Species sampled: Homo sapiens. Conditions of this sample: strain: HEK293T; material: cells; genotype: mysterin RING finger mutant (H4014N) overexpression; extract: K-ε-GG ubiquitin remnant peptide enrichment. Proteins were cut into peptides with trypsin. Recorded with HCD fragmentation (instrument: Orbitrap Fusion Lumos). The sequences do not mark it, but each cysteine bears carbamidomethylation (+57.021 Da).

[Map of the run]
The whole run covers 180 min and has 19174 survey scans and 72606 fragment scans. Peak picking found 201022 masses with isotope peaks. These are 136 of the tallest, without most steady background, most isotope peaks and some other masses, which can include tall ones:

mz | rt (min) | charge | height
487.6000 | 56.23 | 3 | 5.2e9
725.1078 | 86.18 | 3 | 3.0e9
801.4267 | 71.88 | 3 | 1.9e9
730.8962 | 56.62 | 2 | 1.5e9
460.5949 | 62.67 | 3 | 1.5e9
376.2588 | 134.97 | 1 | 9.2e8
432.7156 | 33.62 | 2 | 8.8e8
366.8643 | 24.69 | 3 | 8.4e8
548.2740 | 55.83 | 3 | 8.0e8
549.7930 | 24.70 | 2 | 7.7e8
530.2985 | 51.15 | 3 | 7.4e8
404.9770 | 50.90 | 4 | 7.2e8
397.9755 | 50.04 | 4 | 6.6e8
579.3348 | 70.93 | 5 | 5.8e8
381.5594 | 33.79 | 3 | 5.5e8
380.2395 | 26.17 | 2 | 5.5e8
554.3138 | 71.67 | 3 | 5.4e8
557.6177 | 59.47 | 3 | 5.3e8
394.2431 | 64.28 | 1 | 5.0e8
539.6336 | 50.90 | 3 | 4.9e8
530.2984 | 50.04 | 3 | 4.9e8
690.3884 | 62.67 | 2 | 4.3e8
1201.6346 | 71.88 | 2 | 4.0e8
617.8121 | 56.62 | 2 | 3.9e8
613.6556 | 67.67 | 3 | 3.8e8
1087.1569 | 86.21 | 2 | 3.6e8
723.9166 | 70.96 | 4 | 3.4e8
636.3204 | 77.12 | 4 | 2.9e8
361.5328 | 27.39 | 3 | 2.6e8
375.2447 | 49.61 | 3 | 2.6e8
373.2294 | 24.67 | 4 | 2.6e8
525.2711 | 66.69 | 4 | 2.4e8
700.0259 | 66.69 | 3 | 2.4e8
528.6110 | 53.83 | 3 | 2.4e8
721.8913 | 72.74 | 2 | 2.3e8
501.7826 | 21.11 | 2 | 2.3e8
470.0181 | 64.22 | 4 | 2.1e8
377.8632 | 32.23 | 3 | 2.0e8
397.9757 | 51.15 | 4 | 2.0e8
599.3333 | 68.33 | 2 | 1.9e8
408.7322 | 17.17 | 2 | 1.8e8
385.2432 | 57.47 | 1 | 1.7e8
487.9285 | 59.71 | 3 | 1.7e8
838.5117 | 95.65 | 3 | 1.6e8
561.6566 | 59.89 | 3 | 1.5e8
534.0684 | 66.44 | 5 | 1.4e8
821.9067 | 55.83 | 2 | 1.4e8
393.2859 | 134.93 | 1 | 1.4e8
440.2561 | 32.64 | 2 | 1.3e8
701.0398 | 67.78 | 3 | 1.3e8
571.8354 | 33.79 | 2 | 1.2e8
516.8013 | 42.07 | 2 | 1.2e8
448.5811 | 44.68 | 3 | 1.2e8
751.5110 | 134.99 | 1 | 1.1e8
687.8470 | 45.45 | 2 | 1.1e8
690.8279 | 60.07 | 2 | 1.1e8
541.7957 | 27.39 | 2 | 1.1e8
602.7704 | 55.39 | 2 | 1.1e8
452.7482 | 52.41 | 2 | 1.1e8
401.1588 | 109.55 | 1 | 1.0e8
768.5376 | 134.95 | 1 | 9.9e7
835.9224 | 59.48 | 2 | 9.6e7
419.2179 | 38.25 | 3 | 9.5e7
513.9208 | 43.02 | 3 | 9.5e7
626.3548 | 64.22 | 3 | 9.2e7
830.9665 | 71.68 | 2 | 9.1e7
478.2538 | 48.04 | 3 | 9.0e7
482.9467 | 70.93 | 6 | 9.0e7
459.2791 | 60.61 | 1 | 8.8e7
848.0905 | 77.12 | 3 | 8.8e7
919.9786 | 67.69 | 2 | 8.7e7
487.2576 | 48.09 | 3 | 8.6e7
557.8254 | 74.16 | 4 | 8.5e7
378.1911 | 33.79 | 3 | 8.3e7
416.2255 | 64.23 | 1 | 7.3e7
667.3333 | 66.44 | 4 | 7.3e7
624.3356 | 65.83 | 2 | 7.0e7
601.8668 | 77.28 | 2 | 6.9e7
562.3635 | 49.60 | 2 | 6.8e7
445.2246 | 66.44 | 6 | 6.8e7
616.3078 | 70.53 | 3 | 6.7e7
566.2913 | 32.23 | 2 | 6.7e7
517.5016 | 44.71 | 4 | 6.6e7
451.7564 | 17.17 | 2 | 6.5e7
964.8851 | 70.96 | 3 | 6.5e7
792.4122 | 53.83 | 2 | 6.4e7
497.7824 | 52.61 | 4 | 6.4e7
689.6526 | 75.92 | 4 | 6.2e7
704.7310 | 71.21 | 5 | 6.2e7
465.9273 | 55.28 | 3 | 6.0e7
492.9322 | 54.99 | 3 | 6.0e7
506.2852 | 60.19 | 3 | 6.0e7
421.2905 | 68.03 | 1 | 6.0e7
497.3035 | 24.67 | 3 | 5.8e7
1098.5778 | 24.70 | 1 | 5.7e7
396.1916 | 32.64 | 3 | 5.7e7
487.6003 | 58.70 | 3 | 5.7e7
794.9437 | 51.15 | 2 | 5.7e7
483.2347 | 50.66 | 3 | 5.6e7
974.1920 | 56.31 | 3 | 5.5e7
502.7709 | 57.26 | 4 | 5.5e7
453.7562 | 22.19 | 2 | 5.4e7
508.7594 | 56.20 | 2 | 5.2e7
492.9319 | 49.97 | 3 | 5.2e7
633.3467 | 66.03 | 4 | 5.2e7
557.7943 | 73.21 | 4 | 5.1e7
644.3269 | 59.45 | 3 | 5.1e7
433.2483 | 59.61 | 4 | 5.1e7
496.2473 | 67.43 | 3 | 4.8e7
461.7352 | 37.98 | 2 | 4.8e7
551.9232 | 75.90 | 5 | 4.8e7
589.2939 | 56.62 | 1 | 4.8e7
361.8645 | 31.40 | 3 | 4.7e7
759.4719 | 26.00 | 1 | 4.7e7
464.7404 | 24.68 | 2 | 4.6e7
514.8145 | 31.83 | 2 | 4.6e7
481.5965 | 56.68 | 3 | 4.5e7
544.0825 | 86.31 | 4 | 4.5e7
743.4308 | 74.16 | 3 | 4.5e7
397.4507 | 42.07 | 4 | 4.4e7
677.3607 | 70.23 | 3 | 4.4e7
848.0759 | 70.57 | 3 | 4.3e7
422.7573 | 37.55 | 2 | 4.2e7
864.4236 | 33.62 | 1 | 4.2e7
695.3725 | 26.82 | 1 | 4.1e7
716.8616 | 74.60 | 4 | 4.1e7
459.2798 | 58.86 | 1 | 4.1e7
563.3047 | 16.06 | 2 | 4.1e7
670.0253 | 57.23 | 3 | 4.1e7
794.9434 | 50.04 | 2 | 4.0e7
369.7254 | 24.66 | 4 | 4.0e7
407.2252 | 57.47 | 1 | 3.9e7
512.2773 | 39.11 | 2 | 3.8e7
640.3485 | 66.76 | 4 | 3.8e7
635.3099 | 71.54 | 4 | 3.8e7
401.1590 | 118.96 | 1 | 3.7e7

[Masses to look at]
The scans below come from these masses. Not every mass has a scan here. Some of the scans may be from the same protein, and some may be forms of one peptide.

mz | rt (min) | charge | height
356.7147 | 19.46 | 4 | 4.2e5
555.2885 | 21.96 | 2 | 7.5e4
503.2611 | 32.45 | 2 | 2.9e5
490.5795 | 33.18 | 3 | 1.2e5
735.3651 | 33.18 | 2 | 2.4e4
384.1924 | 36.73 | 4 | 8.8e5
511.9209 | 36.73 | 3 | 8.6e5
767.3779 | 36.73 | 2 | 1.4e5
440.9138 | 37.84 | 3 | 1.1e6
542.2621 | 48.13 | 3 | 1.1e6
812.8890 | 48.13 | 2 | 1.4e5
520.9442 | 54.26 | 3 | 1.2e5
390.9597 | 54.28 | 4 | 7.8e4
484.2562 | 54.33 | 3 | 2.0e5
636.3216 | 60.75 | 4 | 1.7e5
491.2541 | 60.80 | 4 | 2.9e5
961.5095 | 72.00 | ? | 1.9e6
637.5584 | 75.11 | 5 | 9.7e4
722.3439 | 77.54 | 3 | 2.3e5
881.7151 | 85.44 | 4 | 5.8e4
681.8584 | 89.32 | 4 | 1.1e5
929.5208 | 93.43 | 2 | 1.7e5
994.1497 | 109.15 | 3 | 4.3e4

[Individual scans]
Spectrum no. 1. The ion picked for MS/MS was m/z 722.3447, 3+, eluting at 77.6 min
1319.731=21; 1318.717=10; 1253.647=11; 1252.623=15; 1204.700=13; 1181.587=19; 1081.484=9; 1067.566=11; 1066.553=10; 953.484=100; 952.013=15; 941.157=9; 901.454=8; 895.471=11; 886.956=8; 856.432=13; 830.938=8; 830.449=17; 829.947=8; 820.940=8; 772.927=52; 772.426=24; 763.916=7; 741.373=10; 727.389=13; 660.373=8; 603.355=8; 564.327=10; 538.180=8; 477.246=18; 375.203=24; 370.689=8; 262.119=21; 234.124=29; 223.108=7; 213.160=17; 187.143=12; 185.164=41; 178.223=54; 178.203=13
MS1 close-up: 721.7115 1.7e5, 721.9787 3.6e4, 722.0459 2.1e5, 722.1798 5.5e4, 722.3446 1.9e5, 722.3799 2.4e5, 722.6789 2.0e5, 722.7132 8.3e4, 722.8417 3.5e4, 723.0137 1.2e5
Candidates, best first:
  VISYGDDYADLPEYFK(+114.04)R	firm, 99%
From: Protein FAM118B (FAM118B, Q9BPY3)
Ions assigned:
* 564.327 = y3 +FK(+114.04)R
* 727.389 = y4 +Y
* 856.432 = y5 +E
* 953.484 = y6 +P
* 477.246 = y6^2+
* 1181.587 = y8 +DL
* 1252.623 = y9 +A
* 213.160 = b2 +VI
* 185.164 = a2

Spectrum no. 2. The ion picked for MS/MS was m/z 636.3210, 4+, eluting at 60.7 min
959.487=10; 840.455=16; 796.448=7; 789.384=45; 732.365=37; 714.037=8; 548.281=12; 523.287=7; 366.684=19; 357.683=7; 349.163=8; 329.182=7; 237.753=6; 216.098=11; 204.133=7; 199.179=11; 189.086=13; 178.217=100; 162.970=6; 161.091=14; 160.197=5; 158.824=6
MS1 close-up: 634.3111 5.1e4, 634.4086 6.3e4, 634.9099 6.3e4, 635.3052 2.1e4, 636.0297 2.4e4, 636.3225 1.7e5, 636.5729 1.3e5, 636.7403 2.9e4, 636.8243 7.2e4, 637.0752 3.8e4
Candidates, best first:
  TSSQLVTMHDLK(+114.04)QGLGPSGTSGAR	tentative, 60%
From: General transcription factor 3C polypeptide 5 (GTF3C5, Q9Y5Q8), if the peptide is right
Ions assigned:
* 548.281 = y6
* 732.365 = y8 +PS
* 366.684 = y8^2+
* 789.384 = y9 +G
* 959.487 = y11 +GL
* 189.086 = b2 +TS
* 357.683 = y8-H2O^2+
* 161.091 = a2
* 216.098 = int(SQ)
* 329.182 = int(SQL)

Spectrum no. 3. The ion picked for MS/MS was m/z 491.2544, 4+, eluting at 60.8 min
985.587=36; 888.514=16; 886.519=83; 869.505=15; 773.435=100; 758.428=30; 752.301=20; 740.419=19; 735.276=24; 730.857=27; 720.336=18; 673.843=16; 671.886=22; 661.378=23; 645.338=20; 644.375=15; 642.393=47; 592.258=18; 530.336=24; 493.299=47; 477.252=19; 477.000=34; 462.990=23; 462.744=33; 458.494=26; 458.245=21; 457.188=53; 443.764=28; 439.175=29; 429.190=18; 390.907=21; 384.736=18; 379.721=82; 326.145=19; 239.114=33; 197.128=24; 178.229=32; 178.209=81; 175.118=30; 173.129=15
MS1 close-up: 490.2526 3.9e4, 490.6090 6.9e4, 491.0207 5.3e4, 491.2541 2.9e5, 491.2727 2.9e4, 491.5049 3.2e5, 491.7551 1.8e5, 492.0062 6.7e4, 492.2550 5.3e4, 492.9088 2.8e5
Candidates, best first:
  HTSMYDK(+114.04)VLMLRPEK	firm, 99%
From: General transcription factor 3C polypeptide 5 (GTF3C5, Q9Y5Q8)
Ions assigned:
* 642.393 = y5
* 773.435 = y6 +M
* 886.519 = y7 +L
* 443.764 = y7^2+
* 985.587 = y8 +V
* 493.299 = y8^2+
* 671.886 = y10^2+ +DK(+114.04)
* 239.114 = b2 +HT
* 326.145 = b3 +S
* 457.188 = b4 +M
* 735.276 = b6 +YD
* 439.175 = b4-H2O
* 429.190 = a4

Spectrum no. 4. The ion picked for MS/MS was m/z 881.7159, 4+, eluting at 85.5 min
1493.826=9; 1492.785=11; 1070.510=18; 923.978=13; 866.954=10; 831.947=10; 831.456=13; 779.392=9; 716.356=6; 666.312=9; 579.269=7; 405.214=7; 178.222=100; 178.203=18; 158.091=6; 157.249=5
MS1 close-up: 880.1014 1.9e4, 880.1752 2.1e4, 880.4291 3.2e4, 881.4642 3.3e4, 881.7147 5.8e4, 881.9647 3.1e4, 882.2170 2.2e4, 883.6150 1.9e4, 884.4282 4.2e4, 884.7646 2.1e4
Candidates, best first:
  NAPQFK(+114.04)ANHAELILANPSPVLIYQISSSETR via the M+1 peak	good, 90%
From: Squalene monooxygenase (SQLE, Q14534)
Ions assigned:
* 405.214 = y3 +ETR
* 579.269 = y5 +SS
* 666.312 = y6 +S
* 779.392 = y7 +I
* 1070.510 = y9 +YQ
* 1492.785 = y13
* 831.456 = b14^2+
* 866.954 = b15^2+ +A
* 923.978 = b16^2+ +N
* 158.091 = a2

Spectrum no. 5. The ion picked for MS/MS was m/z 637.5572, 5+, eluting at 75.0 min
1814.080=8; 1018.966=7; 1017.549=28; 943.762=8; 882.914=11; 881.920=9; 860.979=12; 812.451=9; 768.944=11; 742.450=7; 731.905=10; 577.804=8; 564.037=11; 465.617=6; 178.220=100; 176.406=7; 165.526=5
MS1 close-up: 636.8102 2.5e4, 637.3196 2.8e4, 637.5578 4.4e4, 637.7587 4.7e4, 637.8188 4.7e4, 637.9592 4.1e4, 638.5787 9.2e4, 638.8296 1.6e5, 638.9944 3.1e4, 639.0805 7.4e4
Candidates, best first:
  KLSVLHIHGVYTNPSGIVLHPAGYQNVLR via the M+1 peak	tentative, 60%
From: Protein FAM118B (FAM118B, Q9BPY3), if the peptide is right
Ions assigned:
* 1017.549 = y9
* 577.804 = y10^2+ +H
* 768.944 = y14^2+
* 812.451 = y15^2+ +S
* 860.979 = y16^2+ +P
* 731.905 = b13^2+

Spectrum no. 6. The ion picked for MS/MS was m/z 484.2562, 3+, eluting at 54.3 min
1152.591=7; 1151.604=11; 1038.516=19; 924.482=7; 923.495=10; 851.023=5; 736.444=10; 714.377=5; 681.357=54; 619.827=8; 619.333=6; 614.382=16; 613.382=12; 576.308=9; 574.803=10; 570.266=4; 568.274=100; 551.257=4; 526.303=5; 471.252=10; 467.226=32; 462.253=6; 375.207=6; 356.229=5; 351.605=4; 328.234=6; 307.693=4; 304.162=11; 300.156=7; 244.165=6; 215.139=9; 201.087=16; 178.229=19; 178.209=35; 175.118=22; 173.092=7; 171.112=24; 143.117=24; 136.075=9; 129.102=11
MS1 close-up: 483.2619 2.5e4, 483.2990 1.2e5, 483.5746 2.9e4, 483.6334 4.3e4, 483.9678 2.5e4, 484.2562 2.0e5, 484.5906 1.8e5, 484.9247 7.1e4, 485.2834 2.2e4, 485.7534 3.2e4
Candidates, best first:
  VAELDK(+114.04)ITYER	firm, 99%
From: Structural maintenance of chromosomes protein 4 (SMC4, Q9NTJ3)
Ions assigned:
* 175.118 = y1 +R
* 304.162 = y2 +E
* 467.226 = y3 +Y
* 568.274 = y4 +T
* 681.357 = y5 +I
* 923.495 = y6 +K(+114.04)
* 462.253 = y6^2+
* 1038.516 = y7 +D
* 1151.604 = y8 +L
* 576.308 = y8^2+
* 171.112 = b2 +VA
* 300.156 = b3 +E
* 143.117 = a2
* 173.092 = int(AE-CO)
* 201.087 = int(AE)
* 215.139 = int(IT)
* 328.234 = int(K(+114.04)I-CO)
* 356.229 = int(K(+114.04)I)
* 136.075 = immonium Y

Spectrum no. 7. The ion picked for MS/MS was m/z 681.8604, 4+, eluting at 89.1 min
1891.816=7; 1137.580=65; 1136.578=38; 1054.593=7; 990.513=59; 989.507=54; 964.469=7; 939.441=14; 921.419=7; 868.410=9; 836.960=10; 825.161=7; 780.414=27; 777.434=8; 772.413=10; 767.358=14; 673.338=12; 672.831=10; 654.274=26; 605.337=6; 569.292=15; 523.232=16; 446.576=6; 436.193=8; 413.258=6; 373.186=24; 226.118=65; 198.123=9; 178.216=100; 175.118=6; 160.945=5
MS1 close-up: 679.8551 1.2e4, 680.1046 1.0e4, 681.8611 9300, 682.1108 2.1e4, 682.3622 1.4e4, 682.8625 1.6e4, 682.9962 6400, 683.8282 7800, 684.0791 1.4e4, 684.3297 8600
Candidates, best first:
  K(+114.04)LAKTQGNVFATDAILATLMSCTR	fair, 70%
  KLAK(+114.04)TQGNVFATDAILATLMSCTR	speculative, 20%
Localization is not certain.
From: Eukaryotic translation initiation factor 3 subunit D (EIF3D, O15371)
Ions assigned, taking the likeliest candidate:
* 175.118 = y1 +R
* 436.193 = y3 +CT
* 523.232 = y4 +S
* 654.274 = y5 +M
* 767.358 = y6 +L
* 868.410 = y7 +T
* 939.441 = y8 +A
* 1054.593 = b9
* 780.414 = b14^2+
* 836.960 = b15^2+ +I
* 921.419 = y8-H2O

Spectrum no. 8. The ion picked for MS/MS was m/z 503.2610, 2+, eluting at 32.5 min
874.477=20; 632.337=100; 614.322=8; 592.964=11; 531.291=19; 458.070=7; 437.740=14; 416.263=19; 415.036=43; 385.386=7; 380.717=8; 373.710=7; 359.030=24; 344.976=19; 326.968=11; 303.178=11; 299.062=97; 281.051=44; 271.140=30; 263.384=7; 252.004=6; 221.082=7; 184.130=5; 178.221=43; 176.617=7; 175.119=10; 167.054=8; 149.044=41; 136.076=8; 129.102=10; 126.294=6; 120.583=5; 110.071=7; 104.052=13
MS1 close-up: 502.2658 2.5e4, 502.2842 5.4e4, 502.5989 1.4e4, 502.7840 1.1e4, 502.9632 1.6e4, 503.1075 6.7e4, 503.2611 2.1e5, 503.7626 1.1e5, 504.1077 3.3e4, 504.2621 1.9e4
Candidates, best first:
  MK(+114.04)TDIQR	firm, 99%
From: ATP-dependent 6-phosphofructokinase, liver type (PFKL, P17858)
Ions assigned:
* 175.119 = y1 +R
* 303.178 = y2 +Q
* 416.263 = y3 +I
* 531.291 = y4 +D
* 632.337 = y5 +T
* 874.477 = y6 +K(+114.04)
* 437.740 = y6^2+
* 614.322 = y5-H2O
* 104.052 = immonium M

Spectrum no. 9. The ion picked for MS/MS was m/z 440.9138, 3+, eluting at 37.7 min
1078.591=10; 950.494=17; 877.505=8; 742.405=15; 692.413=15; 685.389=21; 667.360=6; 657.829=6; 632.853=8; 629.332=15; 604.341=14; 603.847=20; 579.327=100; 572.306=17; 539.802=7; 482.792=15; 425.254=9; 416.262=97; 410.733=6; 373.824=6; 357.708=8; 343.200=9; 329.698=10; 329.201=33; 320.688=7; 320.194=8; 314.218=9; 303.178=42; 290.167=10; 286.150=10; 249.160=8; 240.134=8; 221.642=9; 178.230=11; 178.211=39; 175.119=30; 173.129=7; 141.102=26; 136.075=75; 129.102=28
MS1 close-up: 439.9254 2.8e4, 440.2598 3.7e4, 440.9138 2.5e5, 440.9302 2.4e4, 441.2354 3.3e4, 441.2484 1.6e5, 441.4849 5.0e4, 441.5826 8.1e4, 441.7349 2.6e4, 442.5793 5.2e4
Candidates, best first:
  K(+114.04)KEELYLQR	fair, 65%
  KK(+114.04)EELYLQR	speculative, 35%
Localization is not certain.
From: Structural maintenance of chromosomes protein 4 (SMC4, Q9NTJ3)
Ions assigned, taking the likeliest candidate:
* 175.119 = y1 +R
* 303.178 = y2 +Q
* 416.262 = y3 +L
* 579.327 = y4 +Y
* 290.167 = y4^2+
* 692.413 = y5 +L
* 950.494 = y7 +EE
* 1078.591 = y8 +K
* 539.802 = y8^2+
* 629.332 = b4
* 742.405 = b5 +L
* 286.150 = y2-NH3
* 136.075 = immonium Y

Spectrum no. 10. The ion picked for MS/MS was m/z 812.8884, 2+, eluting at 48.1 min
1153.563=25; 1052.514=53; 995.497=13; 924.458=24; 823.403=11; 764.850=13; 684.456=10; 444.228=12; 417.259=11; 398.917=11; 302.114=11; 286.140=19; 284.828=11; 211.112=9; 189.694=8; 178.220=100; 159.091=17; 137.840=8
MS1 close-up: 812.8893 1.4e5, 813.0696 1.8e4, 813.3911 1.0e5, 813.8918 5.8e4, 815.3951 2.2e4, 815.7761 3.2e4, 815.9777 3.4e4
Candidates, best first:
  VADWTGATYQDK(+114.04)R	firm, 99%
From: Eukaryotic translation initiation factor 3 subunit D (EIF3D, O15371)
Ions assigned:
* 417.259 = y2 +K(+114.04)R
* 823.403 = y5 +YQD
* 924.458 = y6 +T
* 995.497 = y7 +A
* 1052.514 = y8 +G
* 1153.563 = y9 +T
* 286.140 = b3 +VAD
* 302.114 = int(DW)
* 159.091 = immonium W

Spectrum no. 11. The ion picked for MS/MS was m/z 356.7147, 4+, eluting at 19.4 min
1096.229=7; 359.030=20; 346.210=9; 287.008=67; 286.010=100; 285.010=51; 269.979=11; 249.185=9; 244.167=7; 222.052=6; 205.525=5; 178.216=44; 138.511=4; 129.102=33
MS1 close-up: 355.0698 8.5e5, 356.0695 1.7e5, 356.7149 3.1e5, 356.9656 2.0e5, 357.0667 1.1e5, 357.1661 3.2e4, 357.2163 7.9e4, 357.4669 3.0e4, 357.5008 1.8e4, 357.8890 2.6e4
Candidates, best first:
  KK(+114.04)QAPEKQKPK	speculative, 20%
  KKQAPEK(+114.04)QKPK	speculative, 15%
  K(+114.04)KQAPEKQKPK	speculative, 10%
  KKQAPEKQK(+114.04)PK	speculative, 10%
Localization is not certain.
From: Uncharacterized protein C16orf78 (C16orf78, Q8WTQ4), if the peptide is right
Ions assigned, taking the likeliest candidate:
* 244.167 = y2 +PK
* 129.102 = y1-H2O

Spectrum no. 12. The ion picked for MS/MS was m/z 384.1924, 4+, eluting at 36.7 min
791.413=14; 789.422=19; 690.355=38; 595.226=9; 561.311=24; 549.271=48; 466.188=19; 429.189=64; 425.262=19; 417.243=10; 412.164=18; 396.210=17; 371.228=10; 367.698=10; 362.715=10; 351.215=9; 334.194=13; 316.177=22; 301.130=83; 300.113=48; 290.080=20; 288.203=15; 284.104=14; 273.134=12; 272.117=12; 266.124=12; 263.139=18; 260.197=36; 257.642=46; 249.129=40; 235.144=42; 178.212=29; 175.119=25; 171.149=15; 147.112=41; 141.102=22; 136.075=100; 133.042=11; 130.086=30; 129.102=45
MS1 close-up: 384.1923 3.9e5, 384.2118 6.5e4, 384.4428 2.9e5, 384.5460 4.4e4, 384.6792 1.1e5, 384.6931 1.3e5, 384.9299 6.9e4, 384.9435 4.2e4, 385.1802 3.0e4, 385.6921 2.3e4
Candidates, best first:
  YHQIGSGK(+114.04)CEIK	firm, 99%
From: Heterogeneous nuclear ribonucleoprotein D-like (HNRNPDL, O14979)
Ions assigned:
* 147.112 = y1 +K
* 260.197 = y2 +I
* 549.271 = y4 +CE
* 791.413 = y5 +K(+114.04)
* 396.210 = y5^2+
* 301.130 = b2 +YH
* 429.189 = b3 +Q
* 129.102 = y1-H2O
* 130.086 = y1-NH3
* 371.228 = y3-H2O
* 412.164 = b3-NH3
* 273.134 = a2
* 266.124 = int(HQ)
* 290.080 = int(CE)
* 133.042 = immonium C(cam)
* 136.075 = immonium Y

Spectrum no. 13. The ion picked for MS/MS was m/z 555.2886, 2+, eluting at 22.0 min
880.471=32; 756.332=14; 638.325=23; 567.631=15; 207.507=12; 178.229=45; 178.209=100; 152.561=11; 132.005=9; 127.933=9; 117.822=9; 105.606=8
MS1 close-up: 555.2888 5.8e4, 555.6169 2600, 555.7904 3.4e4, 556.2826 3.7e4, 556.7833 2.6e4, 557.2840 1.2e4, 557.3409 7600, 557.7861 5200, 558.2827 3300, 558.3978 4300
Candidates, best first:
  TQK(+114.04)TAYQR	fair, 80%
From: Eukaryotic translation initiation factor 3 subunit D (EIF3D, O15371), if the peptide is right
Ions assigned:
* 638.325 = y5
* 880.471 = y6 +K(+114.04)

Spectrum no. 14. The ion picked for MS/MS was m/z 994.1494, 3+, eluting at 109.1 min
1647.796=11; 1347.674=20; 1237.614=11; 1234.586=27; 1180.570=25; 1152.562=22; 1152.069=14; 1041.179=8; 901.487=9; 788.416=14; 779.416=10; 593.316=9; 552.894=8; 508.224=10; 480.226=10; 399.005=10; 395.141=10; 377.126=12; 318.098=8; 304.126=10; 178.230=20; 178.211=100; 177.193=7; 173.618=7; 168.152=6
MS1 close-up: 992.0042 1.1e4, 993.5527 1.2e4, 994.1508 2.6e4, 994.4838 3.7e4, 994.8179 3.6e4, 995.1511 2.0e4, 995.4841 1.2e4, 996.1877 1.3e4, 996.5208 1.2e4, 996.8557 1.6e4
Candidates, best first:
  FSCIIGPN(+0.98)GSGK(+114.04)SNVIDSMLFVFGYR	good, 85%
  FSCIIGPNGSGK(+114.04)SN(+0.98)VIDSMLFVFGYR	speculative, 5%
From: Structural maintenance of chromosomes protein 4 (SMC4, Q9NTJ3)
Ions assigned, taking the likeliest candidate:
* 788.416 = y6
* 901.487 = y7 +L
* 1234.586 = y10 +DSM
* 1347.674 = y11 +I
* 1647.796 = y14 +SNV
* 1152.069 = y20^2+
* 1180.570 = y21^2+ +G
* 395.141 = b3 +FSC
* 508.224 = b4 +I
* 377.126 = b3-H2O
* 480.226 = a4
* 1152.562 = y20^2+ 13C

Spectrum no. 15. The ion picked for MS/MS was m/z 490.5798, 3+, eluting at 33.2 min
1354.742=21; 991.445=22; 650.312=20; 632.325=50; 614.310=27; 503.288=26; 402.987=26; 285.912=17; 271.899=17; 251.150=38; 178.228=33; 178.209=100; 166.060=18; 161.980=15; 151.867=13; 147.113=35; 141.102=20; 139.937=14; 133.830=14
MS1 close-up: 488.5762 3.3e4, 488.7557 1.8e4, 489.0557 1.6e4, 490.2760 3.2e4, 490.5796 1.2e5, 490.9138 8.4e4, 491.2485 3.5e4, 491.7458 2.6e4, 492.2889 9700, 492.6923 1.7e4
Candidates, best first:
  IHEDTK(+114.04)EINEK	good, 90%
From: Structural maintenance of chromosomes protein 4 (SMC4, Q9NTJ3)
Ions assigned:
* 147.113 = y1 +K
* 503.288 = y4 +INE
* 632.325 = y5 +E
* 251.150 = b2 +IH
* 614.310 = y5-H2O

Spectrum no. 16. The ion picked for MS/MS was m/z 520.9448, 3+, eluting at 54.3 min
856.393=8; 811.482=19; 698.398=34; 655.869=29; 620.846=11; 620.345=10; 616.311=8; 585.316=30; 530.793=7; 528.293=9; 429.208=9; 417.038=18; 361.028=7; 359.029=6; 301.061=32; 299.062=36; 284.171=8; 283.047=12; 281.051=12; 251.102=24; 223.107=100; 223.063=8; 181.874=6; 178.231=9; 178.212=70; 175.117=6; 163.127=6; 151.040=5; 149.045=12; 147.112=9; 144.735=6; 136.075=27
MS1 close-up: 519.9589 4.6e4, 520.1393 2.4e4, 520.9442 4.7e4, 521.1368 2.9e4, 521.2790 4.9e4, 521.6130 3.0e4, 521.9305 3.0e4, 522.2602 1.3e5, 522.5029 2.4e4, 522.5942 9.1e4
Candidates, best first:
  SYAGEK(+114.04)ILGPFHK	firm, 99%
From: Structural maintenance of chromosomes protein 4 (SMC4, Q9NTJ3)
Ions assigned:
* 147.112 = y1 +K
* 284.171 = y2 +H
* 528.293 = y4 +PF
* 585.316 = y5 +G
* 698.398 = y6 +L
* 811.482 = y7 +I
* 620.345 = y10^2+ +GEK(+114.04)
* 655.869 = y11^2+ +A
* 251.102 = b2 +SY
* 223.107 = a2
* 429.208 = int(GEK(+114.04))
* 136.075 = immonium Y
* 620.846 = y10^2+ 13C

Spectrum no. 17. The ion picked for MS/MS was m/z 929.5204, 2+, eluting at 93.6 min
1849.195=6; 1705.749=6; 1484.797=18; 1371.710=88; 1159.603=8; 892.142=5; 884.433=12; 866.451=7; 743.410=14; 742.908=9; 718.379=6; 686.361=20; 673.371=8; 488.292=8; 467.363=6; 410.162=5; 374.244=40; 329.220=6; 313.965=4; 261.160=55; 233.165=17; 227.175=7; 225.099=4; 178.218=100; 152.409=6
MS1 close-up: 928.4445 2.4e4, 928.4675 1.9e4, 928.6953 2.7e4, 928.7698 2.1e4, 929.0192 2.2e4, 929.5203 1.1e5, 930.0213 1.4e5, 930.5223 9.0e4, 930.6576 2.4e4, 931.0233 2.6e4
Candidates, best first:
  FLILPDMLK(+114.04)NAPMLK	good, 90%
From: Small nuclear ribonucleoprotein Sm D3 (SNRPD3, P62318)
Ions assigned:
* 488.292 = y4
* 673.371 = y6 +NA
* 1371.710 = y11
* 686.361 = y11^2+
* 1484.797 = y12 +L
* 742.908 = y12^2+
* 261.160 = b2 +FL
* 374.244 = b3 +I
* 233.165 = a2
* 227.175 = int(LI)
* 743.410 = y12^2+ 13C

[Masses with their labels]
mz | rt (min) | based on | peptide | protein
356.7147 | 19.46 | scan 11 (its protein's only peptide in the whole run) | KK(+114.04)QAPEKQKPK (only a guess) | C16orf78, if the peptide is right (rests on one peptide)
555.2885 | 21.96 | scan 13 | TQK(+114.04)TAYQR (uncertain) | EIF3D, if the peptide is right
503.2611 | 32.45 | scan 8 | MK(+114.04)TDIQR | PFKL
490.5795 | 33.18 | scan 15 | IHEDTK(+114.04)EINEK | SMC4
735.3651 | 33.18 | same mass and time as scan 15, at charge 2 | IHEDTK(+114.04)EINEK | SMC4
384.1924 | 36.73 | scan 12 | YHQIGSGK(+114.04)CEIK | HNRNPDL
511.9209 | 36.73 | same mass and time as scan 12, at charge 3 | YHQIGSGK(+114.04)CEIK | HNRNPDL
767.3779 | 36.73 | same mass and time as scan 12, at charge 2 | YHQIGSGK(+114.04)CEIK | HNRNPDL
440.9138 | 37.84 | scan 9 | K(+114.04)KEELYLQR (site uncertain) | SMC4
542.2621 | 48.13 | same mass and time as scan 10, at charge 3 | VADWTGATYQDK(+114.04)R | EIF3D
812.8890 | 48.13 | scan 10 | VADWTGATYQDK(+114.04)R | EIF3D
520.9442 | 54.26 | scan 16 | SYAGEK(+114.04)ILGPFHK | SMC4
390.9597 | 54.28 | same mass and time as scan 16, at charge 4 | SYAGEK(+114.04)ILGPFHK | SMC4
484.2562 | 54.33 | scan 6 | VAELDK(+114.04)ITYER | SMC4
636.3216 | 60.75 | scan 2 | TSSQLVTMHDLK(+114.04)QGLGPSGTSGAR (uncertain) | GTF3C5, if the peptide is right
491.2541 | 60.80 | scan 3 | HTSMYDK(+114.04)VLMLRPEK | GTF3C5
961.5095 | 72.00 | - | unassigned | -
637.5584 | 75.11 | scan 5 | KLSVLHIHGVYTNPSGIVLHPAGYQNVLR via the M+1 peak (uncertain) | FAM118B, if the peptide is right
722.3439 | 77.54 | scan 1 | VISYGDDYADLPEYFK(+114.04)R | FAM118B
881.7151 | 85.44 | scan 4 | NAPQFK(+114.04)ANHAELILANPSPVLIYQISSSETR via the M+1 peak | SQLE
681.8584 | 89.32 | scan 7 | K(+114.04)LAKTQGNVFATDAILATLMSCTR (site uncertain) | EIF3D
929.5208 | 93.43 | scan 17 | FLILPDMLK(+114.04)NAPMLK | SNRPD3
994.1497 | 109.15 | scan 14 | FSCIIGPN(+0.98)GSGK(+114.04)SNVIDSMLFVFGYR | SMC4

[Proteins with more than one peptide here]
- Scans 6, 9, 14, 15 and 16: 5 peptides of Structural maintenance of chromosomes protein 4 (SMC4, Q9NTJ3). These scans cover residues 94-106, 108-133, 344-354 and 1098-1117 of its 1288 residues.
- Scans 7 and 10: 2 peptides of Eukaryotic translation initiation factor 3 subunit D (EIF3D, O15371). These scans cover residues 42-54 and 237-260 of its 548 residues. Scan 13 may belong here too.